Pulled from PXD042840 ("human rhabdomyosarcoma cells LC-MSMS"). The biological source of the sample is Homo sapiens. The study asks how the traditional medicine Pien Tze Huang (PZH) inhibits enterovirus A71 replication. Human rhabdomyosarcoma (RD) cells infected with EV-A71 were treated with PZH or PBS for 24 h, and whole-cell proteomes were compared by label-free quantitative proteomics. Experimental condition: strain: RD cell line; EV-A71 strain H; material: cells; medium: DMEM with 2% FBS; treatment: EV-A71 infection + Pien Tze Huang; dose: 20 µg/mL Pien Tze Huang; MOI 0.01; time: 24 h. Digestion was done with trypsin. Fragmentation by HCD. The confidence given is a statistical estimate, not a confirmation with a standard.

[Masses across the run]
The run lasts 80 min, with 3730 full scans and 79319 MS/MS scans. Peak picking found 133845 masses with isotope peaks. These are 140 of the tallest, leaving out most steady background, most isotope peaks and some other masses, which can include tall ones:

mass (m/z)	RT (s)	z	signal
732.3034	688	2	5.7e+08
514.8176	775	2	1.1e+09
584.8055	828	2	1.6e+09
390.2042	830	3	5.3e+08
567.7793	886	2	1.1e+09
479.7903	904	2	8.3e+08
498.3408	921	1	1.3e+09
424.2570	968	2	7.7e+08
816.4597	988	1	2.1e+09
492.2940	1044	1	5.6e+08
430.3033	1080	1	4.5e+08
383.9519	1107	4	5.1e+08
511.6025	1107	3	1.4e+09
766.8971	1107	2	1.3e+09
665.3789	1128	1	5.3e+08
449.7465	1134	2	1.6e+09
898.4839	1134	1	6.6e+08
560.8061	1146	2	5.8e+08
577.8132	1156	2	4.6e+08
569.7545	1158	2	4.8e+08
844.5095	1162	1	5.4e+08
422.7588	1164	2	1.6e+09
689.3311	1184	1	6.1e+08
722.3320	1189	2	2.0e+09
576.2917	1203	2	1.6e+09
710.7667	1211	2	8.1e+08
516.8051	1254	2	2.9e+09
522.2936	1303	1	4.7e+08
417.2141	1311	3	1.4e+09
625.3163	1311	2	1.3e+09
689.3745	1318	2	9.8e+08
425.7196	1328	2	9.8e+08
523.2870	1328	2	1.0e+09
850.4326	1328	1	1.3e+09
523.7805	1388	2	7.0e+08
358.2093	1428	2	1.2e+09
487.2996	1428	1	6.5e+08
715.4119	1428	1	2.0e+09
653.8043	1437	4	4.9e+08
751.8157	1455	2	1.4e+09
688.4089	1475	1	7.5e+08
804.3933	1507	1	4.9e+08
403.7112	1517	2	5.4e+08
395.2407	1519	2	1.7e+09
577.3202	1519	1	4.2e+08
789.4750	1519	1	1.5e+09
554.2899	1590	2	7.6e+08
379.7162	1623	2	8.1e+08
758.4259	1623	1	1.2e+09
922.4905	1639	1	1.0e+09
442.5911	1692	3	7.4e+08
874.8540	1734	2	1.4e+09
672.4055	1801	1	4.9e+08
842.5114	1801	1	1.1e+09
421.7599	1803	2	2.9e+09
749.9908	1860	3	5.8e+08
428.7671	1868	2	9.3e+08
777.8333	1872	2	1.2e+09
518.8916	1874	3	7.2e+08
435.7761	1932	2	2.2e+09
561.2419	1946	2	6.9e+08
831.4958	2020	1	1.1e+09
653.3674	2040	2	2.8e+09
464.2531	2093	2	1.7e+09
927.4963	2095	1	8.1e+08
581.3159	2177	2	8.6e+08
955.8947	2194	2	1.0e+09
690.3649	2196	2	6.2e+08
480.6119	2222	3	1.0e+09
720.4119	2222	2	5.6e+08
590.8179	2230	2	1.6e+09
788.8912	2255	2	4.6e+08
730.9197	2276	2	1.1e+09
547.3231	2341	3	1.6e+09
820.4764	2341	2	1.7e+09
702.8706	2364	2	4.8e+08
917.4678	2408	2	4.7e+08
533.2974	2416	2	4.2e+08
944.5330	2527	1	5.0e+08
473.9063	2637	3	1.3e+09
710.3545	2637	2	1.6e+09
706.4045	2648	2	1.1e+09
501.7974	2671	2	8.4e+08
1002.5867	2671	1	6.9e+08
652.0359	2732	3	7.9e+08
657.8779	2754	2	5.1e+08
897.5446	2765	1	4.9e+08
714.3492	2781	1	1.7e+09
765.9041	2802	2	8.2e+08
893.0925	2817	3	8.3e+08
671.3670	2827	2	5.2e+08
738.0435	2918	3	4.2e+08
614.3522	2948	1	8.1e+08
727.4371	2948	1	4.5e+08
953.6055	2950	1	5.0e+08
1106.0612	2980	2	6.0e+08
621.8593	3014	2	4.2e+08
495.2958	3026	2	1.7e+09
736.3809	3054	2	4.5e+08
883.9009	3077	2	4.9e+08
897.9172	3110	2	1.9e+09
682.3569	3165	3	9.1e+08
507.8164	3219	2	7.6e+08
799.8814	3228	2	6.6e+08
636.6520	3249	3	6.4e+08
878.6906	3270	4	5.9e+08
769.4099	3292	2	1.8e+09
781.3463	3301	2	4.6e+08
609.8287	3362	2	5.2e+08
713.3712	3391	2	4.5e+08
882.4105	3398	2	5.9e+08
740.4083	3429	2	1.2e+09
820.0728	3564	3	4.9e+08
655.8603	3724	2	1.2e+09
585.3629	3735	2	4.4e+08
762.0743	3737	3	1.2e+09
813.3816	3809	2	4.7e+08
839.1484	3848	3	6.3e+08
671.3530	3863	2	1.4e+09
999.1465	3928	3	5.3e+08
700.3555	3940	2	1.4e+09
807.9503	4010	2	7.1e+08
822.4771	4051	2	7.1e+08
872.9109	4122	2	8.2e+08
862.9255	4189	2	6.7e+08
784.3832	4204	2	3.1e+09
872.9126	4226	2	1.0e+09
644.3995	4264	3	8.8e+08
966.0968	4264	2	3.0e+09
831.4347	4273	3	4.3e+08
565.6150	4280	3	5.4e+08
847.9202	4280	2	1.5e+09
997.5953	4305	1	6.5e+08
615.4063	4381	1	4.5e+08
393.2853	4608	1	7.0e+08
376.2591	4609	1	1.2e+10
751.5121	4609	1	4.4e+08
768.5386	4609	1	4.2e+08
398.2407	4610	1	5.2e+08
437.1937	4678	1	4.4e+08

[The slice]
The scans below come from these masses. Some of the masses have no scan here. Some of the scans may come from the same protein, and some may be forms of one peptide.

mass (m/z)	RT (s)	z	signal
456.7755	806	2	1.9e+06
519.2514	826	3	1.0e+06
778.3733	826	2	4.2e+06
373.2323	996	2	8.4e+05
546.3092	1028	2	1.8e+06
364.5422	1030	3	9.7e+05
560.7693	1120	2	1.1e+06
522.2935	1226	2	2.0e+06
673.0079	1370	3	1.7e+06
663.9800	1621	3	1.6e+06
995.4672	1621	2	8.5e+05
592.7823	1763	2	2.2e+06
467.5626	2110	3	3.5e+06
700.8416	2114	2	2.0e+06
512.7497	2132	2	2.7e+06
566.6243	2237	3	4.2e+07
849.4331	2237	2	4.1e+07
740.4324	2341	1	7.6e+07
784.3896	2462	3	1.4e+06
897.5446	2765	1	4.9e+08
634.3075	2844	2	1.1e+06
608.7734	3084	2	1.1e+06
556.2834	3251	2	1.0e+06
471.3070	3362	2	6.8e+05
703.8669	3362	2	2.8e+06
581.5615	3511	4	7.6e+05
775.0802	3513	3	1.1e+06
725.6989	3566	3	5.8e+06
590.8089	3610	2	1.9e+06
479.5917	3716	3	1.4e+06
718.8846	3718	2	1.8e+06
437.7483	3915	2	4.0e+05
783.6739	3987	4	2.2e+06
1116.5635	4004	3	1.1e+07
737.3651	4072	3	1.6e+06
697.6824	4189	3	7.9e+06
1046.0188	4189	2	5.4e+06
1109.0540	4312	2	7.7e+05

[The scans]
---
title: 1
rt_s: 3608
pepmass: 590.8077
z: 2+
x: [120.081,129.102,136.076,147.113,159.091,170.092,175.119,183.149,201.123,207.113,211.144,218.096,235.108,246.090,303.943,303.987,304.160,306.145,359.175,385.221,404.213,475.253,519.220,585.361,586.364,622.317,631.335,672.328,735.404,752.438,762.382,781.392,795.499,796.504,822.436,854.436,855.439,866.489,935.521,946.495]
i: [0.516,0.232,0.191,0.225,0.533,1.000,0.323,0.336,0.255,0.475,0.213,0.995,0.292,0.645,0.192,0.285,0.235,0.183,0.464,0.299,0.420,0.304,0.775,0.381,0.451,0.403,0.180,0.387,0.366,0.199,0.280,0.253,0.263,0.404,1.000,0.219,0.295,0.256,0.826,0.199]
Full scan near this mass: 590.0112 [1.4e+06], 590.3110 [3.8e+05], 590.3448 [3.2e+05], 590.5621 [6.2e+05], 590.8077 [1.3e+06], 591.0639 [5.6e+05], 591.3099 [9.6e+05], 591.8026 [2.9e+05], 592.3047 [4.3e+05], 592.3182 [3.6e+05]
Fragment assignments: y1 175.119, y2 304.160, y5 631.335, y6 762.382, y8 946.495, b2 235.108, b3 306.145, a2 207.113, immonium F 120.081
Top candidate: SFALMLVDER
Certainty: 99%

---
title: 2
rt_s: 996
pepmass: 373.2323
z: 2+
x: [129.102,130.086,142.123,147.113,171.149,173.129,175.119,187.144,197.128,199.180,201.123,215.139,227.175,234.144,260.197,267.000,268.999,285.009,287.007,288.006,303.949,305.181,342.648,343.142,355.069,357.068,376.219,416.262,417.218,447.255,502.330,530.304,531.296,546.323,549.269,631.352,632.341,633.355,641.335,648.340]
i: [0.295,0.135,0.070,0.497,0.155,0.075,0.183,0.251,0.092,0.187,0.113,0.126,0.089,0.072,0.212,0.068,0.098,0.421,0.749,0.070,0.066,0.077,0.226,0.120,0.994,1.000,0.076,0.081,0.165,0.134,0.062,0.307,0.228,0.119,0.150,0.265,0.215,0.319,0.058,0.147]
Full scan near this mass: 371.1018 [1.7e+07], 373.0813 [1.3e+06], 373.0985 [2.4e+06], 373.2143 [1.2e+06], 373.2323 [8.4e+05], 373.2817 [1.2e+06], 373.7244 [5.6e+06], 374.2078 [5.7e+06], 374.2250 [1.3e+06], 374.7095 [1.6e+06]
Fragment assignments: y1 147.113, y2 234.144, y3 305.181, y4 376.219, y5 447.255, y6 546.323, y1-H2O 129.102, y1-NH3 130.086
Top candidate: KAVAAASK
Certainty: 90%

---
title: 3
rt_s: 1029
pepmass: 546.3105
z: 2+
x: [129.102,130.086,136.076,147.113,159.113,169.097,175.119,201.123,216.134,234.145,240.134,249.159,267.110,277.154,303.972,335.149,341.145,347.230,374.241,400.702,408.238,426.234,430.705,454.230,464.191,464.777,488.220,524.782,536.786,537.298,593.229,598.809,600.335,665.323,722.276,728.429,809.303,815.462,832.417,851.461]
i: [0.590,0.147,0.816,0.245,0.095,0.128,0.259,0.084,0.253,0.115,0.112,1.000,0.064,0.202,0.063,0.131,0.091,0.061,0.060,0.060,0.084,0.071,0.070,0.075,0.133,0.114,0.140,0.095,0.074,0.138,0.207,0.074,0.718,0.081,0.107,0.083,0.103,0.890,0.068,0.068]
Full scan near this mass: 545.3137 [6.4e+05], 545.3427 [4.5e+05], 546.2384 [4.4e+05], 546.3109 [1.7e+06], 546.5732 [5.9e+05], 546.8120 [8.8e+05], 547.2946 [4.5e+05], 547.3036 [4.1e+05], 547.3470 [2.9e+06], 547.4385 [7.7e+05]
Fragment assignments: y1 147.113, y3 374.241, y5 600.335, y6 728.429, y7 815.462, y7^2 408.238, y8^2 464.777, b2 277.154, b7 832.417, y1-H2O 129.102, y1-NH3 130.086, a2 249.159, prec-H2O^2 537.298, int IS 201.123, int SK 216.134, int PEN 341.145, int PENL 454.230, immonium Y 136.076
Top candidate: YISKPENLK
Certainty: 99%

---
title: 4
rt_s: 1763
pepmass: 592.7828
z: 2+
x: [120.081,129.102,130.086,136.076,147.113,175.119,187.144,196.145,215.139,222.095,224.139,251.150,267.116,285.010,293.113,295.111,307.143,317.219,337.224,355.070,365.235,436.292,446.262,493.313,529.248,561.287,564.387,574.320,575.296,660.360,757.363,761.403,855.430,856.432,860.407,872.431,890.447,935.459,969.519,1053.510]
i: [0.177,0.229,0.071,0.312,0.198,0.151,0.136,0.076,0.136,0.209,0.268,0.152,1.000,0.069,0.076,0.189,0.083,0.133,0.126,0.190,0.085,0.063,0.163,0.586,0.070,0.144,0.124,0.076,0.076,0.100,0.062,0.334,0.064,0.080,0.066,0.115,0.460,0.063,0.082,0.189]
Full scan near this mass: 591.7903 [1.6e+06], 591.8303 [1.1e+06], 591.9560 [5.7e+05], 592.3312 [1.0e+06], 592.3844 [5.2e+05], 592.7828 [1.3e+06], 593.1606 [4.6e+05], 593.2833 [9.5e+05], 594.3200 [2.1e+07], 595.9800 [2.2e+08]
Fragment assignments: y1 147.113, y3 317.219, y4 446.262, y5 561.287, y6 660.360, y7 761.403, y8 890.447, y9 1053.510, b2 295.111, y1-H2O 129.102, y1-NH3 130.086, y8-H2O 872.431, a2 267.116, int YE 293.113, immonium Y 136.076
Top candidate: MYETVDEGLK
Certainty: 99%

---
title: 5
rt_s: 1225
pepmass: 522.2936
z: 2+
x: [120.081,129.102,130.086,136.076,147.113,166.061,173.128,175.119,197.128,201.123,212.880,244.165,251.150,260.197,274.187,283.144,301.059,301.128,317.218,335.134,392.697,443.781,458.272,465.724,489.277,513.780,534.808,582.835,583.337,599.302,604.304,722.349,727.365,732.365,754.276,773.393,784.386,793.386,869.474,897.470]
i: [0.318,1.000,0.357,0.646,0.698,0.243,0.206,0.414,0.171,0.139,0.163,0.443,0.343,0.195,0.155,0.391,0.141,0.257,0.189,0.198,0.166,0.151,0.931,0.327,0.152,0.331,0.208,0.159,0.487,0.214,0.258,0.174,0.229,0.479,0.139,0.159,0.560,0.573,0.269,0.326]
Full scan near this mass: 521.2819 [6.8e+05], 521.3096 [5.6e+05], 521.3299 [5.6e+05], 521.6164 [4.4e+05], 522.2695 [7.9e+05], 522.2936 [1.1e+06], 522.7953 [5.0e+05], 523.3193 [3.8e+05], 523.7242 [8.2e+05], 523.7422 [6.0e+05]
Fragment assignments: y1 147.113, y2 260.197, y3 317.218, b5 599.302, b6 727.365, b7 784.386, b7^2 392.697, b8 897.470, y1-H2O 129.102, y1-NH3 130.086, a8 869.474, prec-NH3^2 513.780
Top candidate: RAQGWQGLK
Certainty: 99%

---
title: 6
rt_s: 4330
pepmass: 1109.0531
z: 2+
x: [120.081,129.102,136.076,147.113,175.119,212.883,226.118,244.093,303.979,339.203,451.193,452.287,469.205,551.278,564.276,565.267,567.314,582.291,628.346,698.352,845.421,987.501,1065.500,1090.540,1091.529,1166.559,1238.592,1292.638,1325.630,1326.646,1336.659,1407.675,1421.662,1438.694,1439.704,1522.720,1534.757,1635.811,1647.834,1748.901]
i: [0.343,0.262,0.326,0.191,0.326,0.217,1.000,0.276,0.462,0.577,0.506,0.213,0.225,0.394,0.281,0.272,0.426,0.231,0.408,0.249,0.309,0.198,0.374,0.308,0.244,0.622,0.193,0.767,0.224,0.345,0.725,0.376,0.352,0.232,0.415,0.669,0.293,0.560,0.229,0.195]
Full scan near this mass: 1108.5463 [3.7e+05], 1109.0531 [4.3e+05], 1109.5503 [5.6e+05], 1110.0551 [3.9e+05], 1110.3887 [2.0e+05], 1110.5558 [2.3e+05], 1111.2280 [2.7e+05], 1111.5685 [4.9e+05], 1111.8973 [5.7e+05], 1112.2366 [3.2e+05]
Fragment assignments: y1 147.113, y4 551.278, y5 698.352, y6 845.421, y8 1065.500, y9 1166.559, y11 1336.659, y12 1407.675, y13 1522.720, y14 1635.811, y15 1748.901, y17^2 987.501, b2 244.093, b4 469.205, b5 582.291, y1-H2O 129.102, b4-H2O 451.193, b5-H2O 564.276, b5-NH3 565.267, int PQ 226.118, int PQL 339.203, int PQLL 452.287, int PQLLD 567.314, immonium F 120.081, immonium Y 136.076
Top candidate: ENPQLLDAGITGYFFFQEK
Certainty: 99%

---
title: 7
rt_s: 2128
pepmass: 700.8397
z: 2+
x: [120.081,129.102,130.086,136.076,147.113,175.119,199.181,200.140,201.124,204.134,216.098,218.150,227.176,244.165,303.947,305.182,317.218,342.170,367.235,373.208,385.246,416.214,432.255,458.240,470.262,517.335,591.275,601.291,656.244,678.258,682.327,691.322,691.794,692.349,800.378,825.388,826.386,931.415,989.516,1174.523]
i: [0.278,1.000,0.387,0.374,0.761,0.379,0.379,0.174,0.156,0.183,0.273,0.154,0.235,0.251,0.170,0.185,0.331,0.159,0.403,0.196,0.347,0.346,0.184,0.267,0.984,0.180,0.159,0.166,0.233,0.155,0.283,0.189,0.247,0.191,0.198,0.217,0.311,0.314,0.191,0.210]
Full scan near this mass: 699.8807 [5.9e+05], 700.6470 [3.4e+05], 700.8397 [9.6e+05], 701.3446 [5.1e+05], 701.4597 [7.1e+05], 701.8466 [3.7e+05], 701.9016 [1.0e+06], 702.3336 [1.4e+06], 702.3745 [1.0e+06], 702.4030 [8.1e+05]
Fragment assignments: y1 147.113, y3 373.208, y4 470.262, b2 227.176, b6 800.378, b7 931.415, y1-H2O 129.102, y1-NH3 130.086, a2 199.181, immonium F 120.081
Top candidate: LLEC(cam)HFMPPEK
Certainty: 99%

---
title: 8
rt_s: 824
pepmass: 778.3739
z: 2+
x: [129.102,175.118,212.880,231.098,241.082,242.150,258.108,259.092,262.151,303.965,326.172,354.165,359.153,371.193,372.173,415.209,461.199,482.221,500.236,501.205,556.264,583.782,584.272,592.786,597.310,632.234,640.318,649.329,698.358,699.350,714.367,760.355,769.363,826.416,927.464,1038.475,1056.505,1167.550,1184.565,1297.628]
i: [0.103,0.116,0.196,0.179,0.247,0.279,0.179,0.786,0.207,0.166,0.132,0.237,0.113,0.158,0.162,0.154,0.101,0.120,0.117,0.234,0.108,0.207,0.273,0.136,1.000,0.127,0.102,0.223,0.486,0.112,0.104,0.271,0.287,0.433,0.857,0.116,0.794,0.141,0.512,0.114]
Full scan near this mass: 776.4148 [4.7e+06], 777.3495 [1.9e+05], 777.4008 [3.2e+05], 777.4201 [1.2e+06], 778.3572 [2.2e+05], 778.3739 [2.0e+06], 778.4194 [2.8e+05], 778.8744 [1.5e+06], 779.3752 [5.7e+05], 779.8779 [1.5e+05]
Fragment assignments: y1 175.118, y2 262.151, y5 597.310, y6 698.358, y7 826.416, y8 927.464, y10 1184.565, y10^2 592.786, y11^2 649.329, b2 259.092, b3 372.173, b4 500.236, y10-H2O^2 583.782, y10-NH3^2 584.272, y11-H2O^2 640.318, b2-H2O 241.082, b3-H2O 354.165, b4-H2O 482.221, b9-H2O 1038.475, a2 231.098, prec-H2O^2 769.363, int IQ 242.150, int QE 258.108, int EIQ 371.193
Top candidate: EEIQETQTPTHSR
Certainty: 99%

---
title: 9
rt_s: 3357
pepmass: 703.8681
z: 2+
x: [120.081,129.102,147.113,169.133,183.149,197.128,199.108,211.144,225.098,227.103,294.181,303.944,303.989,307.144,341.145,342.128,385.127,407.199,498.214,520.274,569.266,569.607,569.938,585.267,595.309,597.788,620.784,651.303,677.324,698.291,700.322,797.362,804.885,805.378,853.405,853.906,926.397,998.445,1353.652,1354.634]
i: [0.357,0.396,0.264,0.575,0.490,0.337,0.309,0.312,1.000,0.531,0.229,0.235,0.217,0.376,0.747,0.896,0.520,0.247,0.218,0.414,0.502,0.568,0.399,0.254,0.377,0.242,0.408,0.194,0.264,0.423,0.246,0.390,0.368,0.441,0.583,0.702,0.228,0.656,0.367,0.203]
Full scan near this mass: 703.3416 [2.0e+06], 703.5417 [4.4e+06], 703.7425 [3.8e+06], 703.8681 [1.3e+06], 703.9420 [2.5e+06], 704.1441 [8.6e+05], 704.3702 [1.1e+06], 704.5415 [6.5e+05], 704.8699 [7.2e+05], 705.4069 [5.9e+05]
Fragment assignments: y1 147.113, y2 294.181, y4 520.274, y8 998.445, y10^2 597.788, y1-H2O 129.102, immonium F 120.081
Top candidate: LVPVSFEDPEFK
Certainty: 90%

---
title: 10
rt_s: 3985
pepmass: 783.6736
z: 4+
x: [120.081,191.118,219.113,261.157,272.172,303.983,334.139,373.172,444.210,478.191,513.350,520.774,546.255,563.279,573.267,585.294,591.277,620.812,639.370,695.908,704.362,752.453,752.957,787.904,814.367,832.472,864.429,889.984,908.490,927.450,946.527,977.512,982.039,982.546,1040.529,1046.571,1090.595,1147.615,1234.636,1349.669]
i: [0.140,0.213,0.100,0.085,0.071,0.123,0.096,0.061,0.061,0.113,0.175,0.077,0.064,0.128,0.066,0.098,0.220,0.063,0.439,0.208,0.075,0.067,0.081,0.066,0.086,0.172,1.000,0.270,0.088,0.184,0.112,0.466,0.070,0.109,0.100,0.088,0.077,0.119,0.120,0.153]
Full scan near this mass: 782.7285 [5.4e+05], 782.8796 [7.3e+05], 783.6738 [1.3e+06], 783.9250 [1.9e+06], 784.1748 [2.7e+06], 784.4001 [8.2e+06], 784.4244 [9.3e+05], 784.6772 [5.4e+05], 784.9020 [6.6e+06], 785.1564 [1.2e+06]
Fragment assignments: none made
Top candidate: unassigned

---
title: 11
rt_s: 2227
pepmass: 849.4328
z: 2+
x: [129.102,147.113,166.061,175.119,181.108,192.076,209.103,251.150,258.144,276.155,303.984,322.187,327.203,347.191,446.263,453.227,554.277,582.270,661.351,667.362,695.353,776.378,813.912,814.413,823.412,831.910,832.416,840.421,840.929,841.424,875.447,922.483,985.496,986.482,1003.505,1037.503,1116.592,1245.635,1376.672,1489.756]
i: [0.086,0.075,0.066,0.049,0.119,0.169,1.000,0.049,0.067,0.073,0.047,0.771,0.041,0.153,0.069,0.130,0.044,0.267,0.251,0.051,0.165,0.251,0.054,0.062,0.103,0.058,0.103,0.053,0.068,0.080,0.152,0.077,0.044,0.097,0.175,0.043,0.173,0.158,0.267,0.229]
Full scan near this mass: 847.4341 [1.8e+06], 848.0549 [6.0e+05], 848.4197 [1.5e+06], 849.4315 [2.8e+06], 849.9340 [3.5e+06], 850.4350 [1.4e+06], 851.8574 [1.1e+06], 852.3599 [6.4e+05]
Fragment assignments: y1 147.113, y2 276.155, y3 347.191, y10 1003.505, y11 1116.592, b5 582.270, b6 695.353, b15^2 776.378, y1-H2O 129.102, y2-H2O 258.144, y8-H2O 841.424, y10-H2O 985.496, a5 554.277, a6 667.362, prec-H2O^2 840.421, int IAAA 327.203, prec-H2O^2 isotope 840.929
Top candidate: NSHRSLSGC(cam)PIAAAEK
Certainty: 90%

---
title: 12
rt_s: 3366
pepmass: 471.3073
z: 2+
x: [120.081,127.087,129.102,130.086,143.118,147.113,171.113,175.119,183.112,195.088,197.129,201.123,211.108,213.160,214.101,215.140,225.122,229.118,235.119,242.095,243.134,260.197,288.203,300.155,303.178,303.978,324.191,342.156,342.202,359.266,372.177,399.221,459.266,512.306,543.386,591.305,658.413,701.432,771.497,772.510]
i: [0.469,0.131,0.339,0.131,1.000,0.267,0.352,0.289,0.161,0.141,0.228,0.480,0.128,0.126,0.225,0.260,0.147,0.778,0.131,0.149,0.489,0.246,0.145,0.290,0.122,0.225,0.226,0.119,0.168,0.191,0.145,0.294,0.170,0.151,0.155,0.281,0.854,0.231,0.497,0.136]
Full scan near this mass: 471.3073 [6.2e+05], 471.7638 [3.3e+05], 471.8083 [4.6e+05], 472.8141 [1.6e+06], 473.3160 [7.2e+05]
Fragment assignments: y1 147.113, y2 260.197, y3 359.266, y5 543.386, y6 658.413, y7 771.497, b2 171.113, b4 399.221, y1-H2O 129.102, y1-NH3 130.086, a2 143.118, int LN(deam)A 300.155, int LLN(deam) 342.202
Top candidate: GLLN(deam)AIVIK
Certainty: 99%

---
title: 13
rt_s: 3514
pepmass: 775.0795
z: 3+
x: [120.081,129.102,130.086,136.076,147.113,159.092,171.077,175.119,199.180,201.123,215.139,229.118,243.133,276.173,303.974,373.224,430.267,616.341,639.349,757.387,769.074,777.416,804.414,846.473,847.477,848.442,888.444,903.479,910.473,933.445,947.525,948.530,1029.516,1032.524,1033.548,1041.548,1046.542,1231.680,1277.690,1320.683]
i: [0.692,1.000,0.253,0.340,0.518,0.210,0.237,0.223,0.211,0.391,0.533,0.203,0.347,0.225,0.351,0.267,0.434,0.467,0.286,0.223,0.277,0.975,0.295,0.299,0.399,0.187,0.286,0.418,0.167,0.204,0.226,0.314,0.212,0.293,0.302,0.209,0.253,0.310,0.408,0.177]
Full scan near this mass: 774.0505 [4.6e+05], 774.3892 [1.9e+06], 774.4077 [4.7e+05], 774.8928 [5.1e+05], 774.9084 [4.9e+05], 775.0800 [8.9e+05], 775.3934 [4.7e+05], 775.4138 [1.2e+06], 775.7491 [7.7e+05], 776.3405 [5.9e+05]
Fragment assignments: y1 147.113, y4 430.267, y7 777.416, y11 1277.690, y11^2 639.349, b2 243.133, b7 933.445, b8 1046.542, y1-H2O 129.102, y1-NH3 130.086, y8-NH3 888.444, y17-NH3^2 1032.524, b8-NH3 1029.516, a2 215.139, prec-H2O^3 769.074, int FK 276.173, int PFK 373.224, immonium F 120.081, immonium Y 136.076, immonium W 159.092
Top candidate: ELFKDWNIPFKQPSYPSVK
Certainty: 90%

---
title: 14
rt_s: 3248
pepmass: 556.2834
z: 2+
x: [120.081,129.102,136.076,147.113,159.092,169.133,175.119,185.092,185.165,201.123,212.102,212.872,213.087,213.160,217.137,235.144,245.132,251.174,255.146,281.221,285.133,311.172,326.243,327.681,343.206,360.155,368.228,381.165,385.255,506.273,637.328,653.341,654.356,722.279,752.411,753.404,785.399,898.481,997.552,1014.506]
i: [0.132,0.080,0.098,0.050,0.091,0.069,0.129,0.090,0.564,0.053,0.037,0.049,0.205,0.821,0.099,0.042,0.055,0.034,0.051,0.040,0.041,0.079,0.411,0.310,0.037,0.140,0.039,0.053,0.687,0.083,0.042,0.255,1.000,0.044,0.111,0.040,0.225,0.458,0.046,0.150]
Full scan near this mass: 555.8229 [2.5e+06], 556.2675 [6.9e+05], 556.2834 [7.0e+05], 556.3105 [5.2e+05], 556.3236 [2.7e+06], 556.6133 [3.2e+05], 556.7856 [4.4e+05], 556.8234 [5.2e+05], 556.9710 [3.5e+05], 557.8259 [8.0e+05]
Fragment assignments: y1 175.119, y3 343.206, y4 506.273, y5 653.341, y6 752.411, y8 1014.506, b2 213.087, b3 360.155, y2-NH3 255.146, a2 185.092, immonium F 120.081, immonium Y 136.076
Top candidate: PDFVFYAPR
Certainty: 99%

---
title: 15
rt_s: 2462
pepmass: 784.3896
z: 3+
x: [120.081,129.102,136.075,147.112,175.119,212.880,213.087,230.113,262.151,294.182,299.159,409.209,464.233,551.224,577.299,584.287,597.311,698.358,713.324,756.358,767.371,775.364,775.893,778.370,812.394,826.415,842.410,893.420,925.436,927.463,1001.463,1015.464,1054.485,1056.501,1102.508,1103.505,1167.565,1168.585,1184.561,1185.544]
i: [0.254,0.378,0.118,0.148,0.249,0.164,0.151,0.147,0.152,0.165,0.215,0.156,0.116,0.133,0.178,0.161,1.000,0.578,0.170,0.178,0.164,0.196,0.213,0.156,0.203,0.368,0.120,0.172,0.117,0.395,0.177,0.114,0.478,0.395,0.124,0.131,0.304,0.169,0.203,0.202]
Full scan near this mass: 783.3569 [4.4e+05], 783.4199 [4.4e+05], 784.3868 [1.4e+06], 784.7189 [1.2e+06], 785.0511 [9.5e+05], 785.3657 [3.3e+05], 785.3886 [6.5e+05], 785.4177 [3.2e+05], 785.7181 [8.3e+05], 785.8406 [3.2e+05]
Against scan 8, this peptide measures about 795.41 Da heavier. Recurring here: scan 8's y1, y2, y5, y6, y7, y8 and y10. Shifted by that mass: that scan's b2 to 1054.485 (b9 here), b3 to 1167.565 (b10 here).
Fragment assignments: y1 175.119, y2 262.151, y5 597.311, y5^2 299.159, y6 698.358, y7 826.415, y8 927.463, y8^2 464.233, y9 1056.501, y10 1184.561, y13^2 778.370, y14^2 842.410, y17^2 1015.464, b4 409.209, b8 925.436, b9 1054.485, b10 1167.565, b10^2 584.287, b5-H2O 551.224, a3 294.182, int TQ 230.113
Top candidate: (pyro)-QPISC(cam)VKEEIQETQTPTHSR
Certainty: 90%

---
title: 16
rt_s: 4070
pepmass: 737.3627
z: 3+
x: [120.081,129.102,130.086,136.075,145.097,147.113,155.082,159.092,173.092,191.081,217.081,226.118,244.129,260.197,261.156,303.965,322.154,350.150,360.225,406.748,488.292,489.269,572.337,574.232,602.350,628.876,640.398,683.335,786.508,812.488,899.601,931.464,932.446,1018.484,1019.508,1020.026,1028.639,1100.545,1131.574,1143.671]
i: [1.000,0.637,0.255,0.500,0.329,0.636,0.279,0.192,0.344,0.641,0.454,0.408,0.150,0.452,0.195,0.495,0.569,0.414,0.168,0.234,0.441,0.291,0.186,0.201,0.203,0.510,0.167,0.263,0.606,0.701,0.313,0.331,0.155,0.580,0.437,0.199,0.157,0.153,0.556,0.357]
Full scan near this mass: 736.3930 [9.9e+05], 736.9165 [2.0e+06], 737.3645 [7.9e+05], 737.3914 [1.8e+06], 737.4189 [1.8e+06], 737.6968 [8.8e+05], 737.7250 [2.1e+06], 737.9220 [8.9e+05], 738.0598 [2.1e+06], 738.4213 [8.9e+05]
Fragment assignments: y7 931.464, y8 1018.484, y9 1131.574, b2 350.150, a2 322.154, immonium F 120.081, immonium Y 136.075, immonium W 159.092
Top candidate: YWAEISDTIISGTFHQWR
Certainty: 60%
Not ruled out: none of these (40%)
Further peaks fit a co-eluting peptide: ATAFNEQVDKFFPLIEVNK (3+), giving y1 147.113, b2 173.092, b3 244.129, y2 261.156, y3 360.225, y4 489.269, y5 602.350, y7 812.488

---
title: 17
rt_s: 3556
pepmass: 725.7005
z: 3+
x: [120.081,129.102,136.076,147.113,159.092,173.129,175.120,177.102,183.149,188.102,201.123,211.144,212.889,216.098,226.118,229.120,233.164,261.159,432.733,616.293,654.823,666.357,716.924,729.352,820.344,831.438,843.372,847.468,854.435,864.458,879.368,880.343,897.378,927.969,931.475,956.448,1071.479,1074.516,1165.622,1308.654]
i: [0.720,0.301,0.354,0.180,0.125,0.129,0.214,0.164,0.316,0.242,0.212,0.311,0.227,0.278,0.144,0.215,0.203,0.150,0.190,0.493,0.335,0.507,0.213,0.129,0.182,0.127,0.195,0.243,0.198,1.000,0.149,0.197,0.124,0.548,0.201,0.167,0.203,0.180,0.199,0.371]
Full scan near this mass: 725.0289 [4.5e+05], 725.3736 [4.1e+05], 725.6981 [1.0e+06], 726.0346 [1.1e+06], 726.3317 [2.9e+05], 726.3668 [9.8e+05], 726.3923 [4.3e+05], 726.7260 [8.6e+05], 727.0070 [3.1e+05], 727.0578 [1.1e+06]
Fragment assignments: y1 147.113, y6 666.357, y8 864.458, y8^2 432.733, y11 1165.622, b2 216.098, b8 897.378, y1-H2O 129.102, b8-H2O 879.368, b8-NH3 880.343, a2 188.102, immonium F 120.081
Top candidate: NTN(deam)GSQFFITTVPTPHLDGK
Certainty: 80%
Not ruled out: none of these (20%)

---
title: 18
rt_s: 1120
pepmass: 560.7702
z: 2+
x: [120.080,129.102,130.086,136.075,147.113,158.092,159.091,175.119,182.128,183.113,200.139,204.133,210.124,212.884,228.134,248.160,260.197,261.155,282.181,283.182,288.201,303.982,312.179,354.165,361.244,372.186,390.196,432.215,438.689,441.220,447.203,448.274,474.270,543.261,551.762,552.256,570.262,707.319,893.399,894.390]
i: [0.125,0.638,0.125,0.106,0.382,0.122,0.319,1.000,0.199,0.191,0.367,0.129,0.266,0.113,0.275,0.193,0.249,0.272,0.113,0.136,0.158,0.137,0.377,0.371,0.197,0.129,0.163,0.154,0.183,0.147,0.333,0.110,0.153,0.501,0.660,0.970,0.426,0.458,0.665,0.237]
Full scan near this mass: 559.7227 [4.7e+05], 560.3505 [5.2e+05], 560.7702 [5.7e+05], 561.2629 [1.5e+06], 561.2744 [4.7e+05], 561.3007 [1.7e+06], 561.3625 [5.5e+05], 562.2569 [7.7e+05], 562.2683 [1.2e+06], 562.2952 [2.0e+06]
Fragment assignments: y1 175.119, y2 312.179, y3 441.220, y4 570.262, y5 707.319, y5^2 354.165, y6 893.399, y6^2 447.203, b2 228.134, y1-NH3 158.092, y6-NH3^2 438.689, b2-H2O 210.124, a2 200.139, prec-H2O^2 551.762, prec-NH3^2 552.256, immonium W 159.091
Top candidate: QVWHEEHR
Certainty: 99%

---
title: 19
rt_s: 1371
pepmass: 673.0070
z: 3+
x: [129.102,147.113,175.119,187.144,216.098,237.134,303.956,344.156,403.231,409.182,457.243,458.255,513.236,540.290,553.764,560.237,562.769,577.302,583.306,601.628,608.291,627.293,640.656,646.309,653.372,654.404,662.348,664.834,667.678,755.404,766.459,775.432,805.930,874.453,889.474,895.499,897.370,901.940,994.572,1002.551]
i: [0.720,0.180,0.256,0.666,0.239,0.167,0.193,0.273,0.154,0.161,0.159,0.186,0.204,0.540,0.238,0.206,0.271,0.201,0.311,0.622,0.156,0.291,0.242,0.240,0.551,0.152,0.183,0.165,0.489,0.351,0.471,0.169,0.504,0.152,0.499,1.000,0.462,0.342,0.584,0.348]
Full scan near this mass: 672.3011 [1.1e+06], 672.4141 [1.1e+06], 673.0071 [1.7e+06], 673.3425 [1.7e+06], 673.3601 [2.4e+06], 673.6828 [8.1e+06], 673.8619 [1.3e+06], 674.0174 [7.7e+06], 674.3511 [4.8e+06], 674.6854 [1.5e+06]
Fragment assignments: y1 147.113, y6 646.309, y16^2 901.940, y16^3 601.628, y1-H2O 129.102, a2 187.144
Top candidate: TLPGMHHPIQMKPADSEK
Certainty: 60%
Not ruled out: none of these (40%)

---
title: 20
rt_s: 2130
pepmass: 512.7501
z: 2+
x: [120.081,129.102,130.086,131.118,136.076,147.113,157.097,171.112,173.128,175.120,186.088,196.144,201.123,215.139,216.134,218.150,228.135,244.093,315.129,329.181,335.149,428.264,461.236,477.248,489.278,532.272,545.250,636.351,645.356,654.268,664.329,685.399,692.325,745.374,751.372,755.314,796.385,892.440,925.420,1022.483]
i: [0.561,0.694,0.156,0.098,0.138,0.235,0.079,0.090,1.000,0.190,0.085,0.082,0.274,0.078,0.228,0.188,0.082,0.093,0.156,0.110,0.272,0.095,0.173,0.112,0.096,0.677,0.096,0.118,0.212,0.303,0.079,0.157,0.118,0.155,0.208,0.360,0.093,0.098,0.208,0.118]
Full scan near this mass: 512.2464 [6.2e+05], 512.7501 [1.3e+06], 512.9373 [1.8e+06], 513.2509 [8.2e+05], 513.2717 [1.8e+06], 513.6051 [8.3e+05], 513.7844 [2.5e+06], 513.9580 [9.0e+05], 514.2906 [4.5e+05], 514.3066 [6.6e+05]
Fragment assignments: y1 175.120, y2 335.149, y5 654.268, y6 755.314, y8 925.420, b2 157.097, a2 129.102, int GLTG 329.181, immonium F 120.081
Top candidate: VGLTGFDC(cam)R
Certainty: 99%

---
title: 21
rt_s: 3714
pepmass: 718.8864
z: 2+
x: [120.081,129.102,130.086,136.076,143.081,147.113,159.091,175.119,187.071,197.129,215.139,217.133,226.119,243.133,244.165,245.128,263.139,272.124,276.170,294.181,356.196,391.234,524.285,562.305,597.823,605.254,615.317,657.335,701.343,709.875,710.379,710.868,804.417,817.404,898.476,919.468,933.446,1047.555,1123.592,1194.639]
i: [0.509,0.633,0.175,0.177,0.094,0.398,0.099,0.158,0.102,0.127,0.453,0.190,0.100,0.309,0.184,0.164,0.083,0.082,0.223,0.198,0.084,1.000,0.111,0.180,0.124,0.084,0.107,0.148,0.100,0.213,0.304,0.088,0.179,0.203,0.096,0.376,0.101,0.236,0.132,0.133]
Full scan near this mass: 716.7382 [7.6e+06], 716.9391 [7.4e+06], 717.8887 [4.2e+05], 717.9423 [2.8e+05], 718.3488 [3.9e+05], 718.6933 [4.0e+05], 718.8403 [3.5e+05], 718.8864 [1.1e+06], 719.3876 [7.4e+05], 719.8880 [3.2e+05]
Relative to scan 13, this peptide measures about 886.46 Da lighter. Shared peaks include that scan's b2, b7 and y1. Moved by the same mass: scan 13's y11 to 391.234 (y3 here).
Fragment assignments: y1 147.113, y2 294.181, y3 391.234, y7 919.468, y8 1047.555, y8^2 524.285, y9 1194.639, y9^2 597.823, b2 243.133, b7 933.446, y1-H2O 129.102, y1-NH3 130.086, y2-H2O 276.170, b5-H2O 615.317, a2 215.139, prec-H2O^2 709.875, int PF-CO 217.133, int PF 245.128, immonium F 120.081, immonium W 159.091, prec-H2O^2 isotope 710.379
Top candidate: ELFKDWNIPFK
Certainty: 99%

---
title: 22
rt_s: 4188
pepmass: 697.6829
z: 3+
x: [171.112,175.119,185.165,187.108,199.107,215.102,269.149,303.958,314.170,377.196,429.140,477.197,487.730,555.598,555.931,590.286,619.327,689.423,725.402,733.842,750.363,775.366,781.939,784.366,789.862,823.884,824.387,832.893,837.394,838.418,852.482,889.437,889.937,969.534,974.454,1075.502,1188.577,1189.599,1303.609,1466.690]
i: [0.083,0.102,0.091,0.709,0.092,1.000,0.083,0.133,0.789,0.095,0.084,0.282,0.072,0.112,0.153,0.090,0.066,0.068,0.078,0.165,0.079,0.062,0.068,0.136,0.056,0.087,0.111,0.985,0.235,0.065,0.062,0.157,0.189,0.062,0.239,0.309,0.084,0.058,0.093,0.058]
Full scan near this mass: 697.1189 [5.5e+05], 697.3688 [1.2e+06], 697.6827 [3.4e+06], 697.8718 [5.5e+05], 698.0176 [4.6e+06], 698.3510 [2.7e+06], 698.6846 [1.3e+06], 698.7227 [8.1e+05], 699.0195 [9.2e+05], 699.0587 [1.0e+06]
Fragment assignments: y1 175.119, y3 377.196, y5 619.327, y6 750.363, y7 837.394, y8 974.454, y8^2 487.730, y9 1075.502, y10 1188.577, y11 1303.609, y12^2 733.842, y13^2 784.366, y14^2 832.893, y15^2 889.437, b2 215.102, b3 314.170, y13-H2O^2 775.366, y14-H2O^2 823.884, a2 187.108, int PT-CO 171.112, int PT 199.107, int PTYD 477.197, int PTYDI 590.286, y14-H2O^2 isotope 824.387, y15^2 isotope 889.937
Top candidate: DVVLPTYDITHSMLEAMR
Certainty: 99%

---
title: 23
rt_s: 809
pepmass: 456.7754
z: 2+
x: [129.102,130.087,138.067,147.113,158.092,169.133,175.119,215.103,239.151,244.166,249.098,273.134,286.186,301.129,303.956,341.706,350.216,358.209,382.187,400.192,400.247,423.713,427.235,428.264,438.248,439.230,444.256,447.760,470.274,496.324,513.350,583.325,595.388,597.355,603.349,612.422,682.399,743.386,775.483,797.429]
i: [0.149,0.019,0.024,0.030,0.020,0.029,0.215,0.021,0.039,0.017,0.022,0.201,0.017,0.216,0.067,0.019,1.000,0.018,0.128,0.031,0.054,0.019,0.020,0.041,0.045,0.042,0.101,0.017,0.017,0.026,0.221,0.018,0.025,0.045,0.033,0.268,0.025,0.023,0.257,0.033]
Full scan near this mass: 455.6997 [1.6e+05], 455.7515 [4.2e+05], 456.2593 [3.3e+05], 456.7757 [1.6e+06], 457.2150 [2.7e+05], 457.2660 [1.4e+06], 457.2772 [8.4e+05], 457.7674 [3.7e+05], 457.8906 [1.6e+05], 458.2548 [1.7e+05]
Fragment assignments: y1 175.119, y4 513.350, y5 612.422, y6 775.483, b2 301.129, b3 400.192, y1-NH3 158.092, y2-NH3 286.186, y4-NH3 496.324, y5-NH3 595.388, b3-H2O 382.187, a2 273.134
Top candidate: HYVPIKR
Certainty: 95%

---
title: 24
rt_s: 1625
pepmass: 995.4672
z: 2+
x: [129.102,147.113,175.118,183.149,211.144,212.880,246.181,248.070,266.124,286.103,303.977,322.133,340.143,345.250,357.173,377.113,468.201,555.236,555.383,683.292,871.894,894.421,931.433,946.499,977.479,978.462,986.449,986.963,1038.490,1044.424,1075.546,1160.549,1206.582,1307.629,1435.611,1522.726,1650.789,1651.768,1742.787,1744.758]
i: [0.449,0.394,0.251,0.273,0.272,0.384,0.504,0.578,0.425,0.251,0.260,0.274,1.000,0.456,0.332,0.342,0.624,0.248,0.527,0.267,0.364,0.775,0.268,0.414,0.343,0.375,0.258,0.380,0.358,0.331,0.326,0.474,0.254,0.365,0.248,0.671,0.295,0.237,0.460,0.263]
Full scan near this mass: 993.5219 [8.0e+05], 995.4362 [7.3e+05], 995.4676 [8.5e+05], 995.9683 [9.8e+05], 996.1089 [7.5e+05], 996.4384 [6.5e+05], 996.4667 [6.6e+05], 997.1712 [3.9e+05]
Fragment assignments: y1 147.113, y2 246.181, y3 345.250, y5 555.383, y9 946.499, y10 1075.546, y11 1206.582, y12 1307.629, y14 1522.726, y15 1650.789, y16^2 894.421, b3 340.143, b4 468.201, b5 555.236, b6 683.292, b9 1044.424, b16 1744.758, y1-H2O 129.102, b3-H2O 322.133, prec-H2O^2 986.449, int PI-CO 183.149, int PI 211.144, int C(cam)S 248.070, int HQ 266.124
Top candidate: AMHQSQTMEGC(cam)SSPIVVK
Certainty: 99%

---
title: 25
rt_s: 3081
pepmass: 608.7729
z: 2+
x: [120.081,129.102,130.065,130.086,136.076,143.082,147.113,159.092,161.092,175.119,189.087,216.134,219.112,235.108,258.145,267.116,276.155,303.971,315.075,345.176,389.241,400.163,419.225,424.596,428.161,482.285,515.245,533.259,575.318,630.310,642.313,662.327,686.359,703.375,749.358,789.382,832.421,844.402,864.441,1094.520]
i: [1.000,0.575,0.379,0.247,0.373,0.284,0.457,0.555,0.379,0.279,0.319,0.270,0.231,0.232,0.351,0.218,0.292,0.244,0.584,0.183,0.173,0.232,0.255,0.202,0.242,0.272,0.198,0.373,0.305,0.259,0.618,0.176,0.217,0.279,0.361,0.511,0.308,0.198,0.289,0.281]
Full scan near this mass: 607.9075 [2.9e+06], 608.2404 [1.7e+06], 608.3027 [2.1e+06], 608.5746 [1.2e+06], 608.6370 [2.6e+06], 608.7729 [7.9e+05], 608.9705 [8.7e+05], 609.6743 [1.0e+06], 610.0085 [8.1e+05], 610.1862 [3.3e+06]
Fragment assignments: y1 175.119, y4 482.285, y5 642.313, y6 789.382, b3 315.075, b4 428.161, a4 400.163, immonium F 120.081
Top candidate: C(pyrocam)GNLFC(cam)GLHR
Certainty: 70%
Not ruled out: none of these (30%)

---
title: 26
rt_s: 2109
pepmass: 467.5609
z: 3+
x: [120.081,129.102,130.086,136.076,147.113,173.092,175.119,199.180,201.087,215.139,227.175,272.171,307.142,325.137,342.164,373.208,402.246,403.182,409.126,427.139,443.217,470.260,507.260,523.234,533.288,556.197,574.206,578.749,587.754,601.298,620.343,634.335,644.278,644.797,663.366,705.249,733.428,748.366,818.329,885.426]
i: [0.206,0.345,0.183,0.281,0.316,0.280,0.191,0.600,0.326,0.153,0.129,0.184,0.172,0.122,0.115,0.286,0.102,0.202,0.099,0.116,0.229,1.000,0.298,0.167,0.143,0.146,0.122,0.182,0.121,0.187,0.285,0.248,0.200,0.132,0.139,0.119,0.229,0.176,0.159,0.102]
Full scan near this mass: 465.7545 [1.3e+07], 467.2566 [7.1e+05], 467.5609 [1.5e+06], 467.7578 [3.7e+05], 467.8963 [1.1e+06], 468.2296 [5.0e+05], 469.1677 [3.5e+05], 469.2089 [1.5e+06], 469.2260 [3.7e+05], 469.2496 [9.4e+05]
Same neutral mass as scan 7, at another charge and at about the same time. The peaks in common include that scan's b2, y1, y3 and y4.
Fragment assignments: y1 147.113, y3 373.208, y4 470.260, y5 601.298, y6 748.366, y7 885.426, y7^2 443.217, y8^2 523.234, y9^2 587.754, b2 227.175, y1-H2O 129.102, y1-NH3 130.086, y9-H2O^2 578.749, a2 199.180, int EC(cam)H-H2O 409.126, int EC(cam)H 427.139, int EC(cam)HF 574.206, immonium F 120.081
Top candidate: LLEC(cam)HFMPPEK
Certainty: 99%

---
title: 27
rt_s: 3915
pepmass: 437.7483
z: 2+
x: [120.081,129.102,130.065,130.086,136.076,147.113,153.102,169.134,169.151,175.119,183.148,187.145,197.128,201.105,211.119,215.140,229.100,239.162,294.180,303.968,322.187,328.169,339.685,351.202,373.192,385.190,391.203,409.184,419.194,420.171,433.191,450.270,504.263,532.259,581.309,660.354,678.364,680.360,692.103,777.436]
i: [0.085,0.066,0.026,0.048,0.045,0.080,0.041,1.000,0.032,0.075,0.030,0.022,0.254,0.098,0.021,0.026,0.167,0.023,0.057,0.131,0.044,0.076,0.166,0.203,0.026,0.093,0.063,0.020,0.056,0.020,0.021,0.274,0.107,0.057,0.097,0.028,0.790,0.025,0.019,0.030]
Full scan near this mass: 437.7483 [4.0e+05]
Fragment assignments: y1 147.113, y3 351.202, y4 450.270, y6 678.364, y6^2 339.685, y7 777.436, b2 197.128, b3 294.180, b6 581.309, y1-H2O 129.102, y1-NH3 130.086, a2 169.134, int PM-CO 201.105, int PM 229.100, int VPM 328.169, int PMVG 385.190, int PMVGF 532.259, immonium F 120.081
Top candidate: PVPMVGFK
Certainty: 99%

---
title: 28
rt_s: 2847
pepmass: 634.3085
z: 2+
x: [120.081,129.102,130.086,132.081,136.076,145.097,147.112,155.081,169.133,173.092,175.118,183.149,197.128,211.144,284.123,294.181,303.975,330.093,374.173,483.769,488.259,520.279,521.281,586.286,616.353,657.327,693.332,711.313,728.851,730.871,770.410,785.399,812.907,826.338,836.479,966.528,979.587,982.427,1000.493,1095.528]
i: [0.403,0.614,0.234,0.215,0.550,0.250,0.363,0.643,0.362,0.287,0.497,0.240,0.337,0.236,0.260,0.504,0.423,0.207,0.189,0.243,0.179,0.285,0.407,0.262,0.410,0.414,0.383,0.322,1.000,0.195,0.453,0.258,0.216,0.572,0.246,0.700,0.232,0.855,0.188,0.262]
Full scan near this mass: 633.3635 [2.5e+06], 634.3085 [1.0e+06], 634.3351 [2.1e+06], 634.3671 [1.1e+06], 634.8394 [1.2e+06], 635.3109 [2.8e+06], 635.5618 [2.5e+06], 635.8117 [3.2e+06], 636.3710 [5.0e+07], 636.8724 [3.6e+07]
Fragment assignments: y1 175.118, y5 711.313, y6 826.338, y8 982.427, b2 173.092, b2-H2O 155.081, a2 145.097, immonium F 120.081
Top candidate: ATIGVDFEMER
Certainty: 99%
Further peaks fit a co-eluting peptide: ATEPVIAFYEK (2+), giving y1 147.112, y4 586.286, y5 657.327, y6 770.410, y8 966.528

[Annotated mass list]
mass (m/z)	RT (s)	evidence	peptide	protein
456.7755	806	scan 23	HYVPIKR	POGLUT3
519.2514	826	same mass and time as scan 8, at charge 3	EEIQETQTPTHSR	NIFK
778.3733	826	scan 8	EEIQETQTPTHSR	NIFK
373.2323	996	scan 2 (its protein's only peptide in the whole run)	KAVAAASK	BAHCC1 (rests on one peptide)
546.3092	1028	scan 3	YISKPENLK	CAB39 (or a close relative)
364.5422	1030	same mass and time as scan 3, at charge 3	YISKPENLK	CAB39 (or a close relative)
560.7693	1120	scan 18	QVWHEEHR	MSN
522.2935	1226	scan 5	RAQGWQGLK	PPID
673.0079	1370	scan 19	TLPGMHHPIQMKPADSEK (uncertain)	CELF2, if the peptide is right
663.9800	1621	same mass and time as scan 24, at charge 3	AMHQSQTMEGC(cam)SSPIVVK	CELF2
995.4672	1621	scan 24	AMHQSQTMEGC(cam)SSPIVVK	CELF2
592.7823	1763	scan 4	MYETVDEGLK	POGLUT3
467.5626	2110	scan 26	LLEC(cam)HFMPPEK	NIFK
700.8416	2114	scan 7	LLEC(cam)HFMPPEK	NIFK
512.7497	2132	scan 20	VGLTGFDC(cam)R	ZFAND5
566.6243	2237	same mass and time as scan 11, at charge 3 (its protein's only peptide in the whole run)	NSHRSLSGC(cam)PIAAAEK	MYT1L (rests on one peptide)
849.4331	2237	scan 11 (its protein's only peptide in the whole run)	NSHRSLSGC(cam)PIAAAEK	MYT1L (rests on one peptide)
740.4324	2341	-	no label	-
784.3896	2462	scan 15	(pyro)-QPISC(cam)VKEEIQETQTPTHSR	NIFK
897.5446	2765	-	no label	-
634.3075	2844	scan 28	ATIGVDFEMER	RAB34
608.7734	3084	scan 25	C(pyrocam)GNLFC(cam)GLHR (uncertain)	ZFAND5, if the peptide is right
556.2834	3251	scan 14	PDFVFYAPR	MSN (or a close relative)
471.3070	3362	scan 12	GLLN(deam)AIVIK	OAT
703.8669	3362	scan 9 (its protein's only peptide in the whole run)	LVPVSFEDPEFK	ATE1 (rests on one peptide)
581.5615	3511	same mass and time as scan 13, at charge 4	ELFKDWNIPFKQPSYPSVK	NIFK
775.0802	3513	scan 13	ELFKDWNIPFKQPSYPSVK	NIFK
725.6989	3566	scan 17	NTN(deam)GSQFFITTVPTPHLDGK (uncertain)	PPID, if the peptide is right
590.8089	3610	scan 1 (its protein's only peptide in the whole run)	SFALMLVDER	FILIP1 (rests on one peptide)
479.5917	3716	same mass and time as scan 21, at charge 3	ELFKDWNIPFK	NIFK
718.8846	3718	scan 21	ELFKDWNIPFK	NIFK
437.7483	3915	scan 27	PVPMVGFK	NUP54
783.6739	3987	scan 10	no label	-
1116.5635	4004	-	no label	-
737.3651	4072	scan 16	YWAEISDTIISGTFHQWR (uncertain)	SIGMAR1, if the peptide is right
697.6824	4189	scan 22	DVVLPTYDITHSMLEAMR	POGLUT3
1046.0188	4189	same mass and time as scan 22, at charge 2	DVVLPTYDITHSMLEAMR	POGLUT3
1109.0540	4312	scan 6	ENPQLLDAGITGYFFFQEK	POGLUT3

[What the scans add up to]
- Scans 4, 6, 22 and 23: 4 peptides of Protein O-glucosyltransferase 3 (POGLUT3, Q7Z4H8). These scans cover residues 106-115, 270-287, 331-349 and 412-418 of its 507 residues.
- Scans 7, 8, 13, 15, 21 and 26: 5 peptides of MKI67 FHA domain-interacting nucleolar phosphoprotein (NIFK, Q9BYG3). These scans cover residues 115-125, 129-147 and 265-284 of its 293 residues.
- Scans 14 and 18: 2 peptides of Moesin (MSN, P26038). These scans cover residues 173-180 and 265-273 of its 577 residues. 1 of the peptides could also come from a close relative.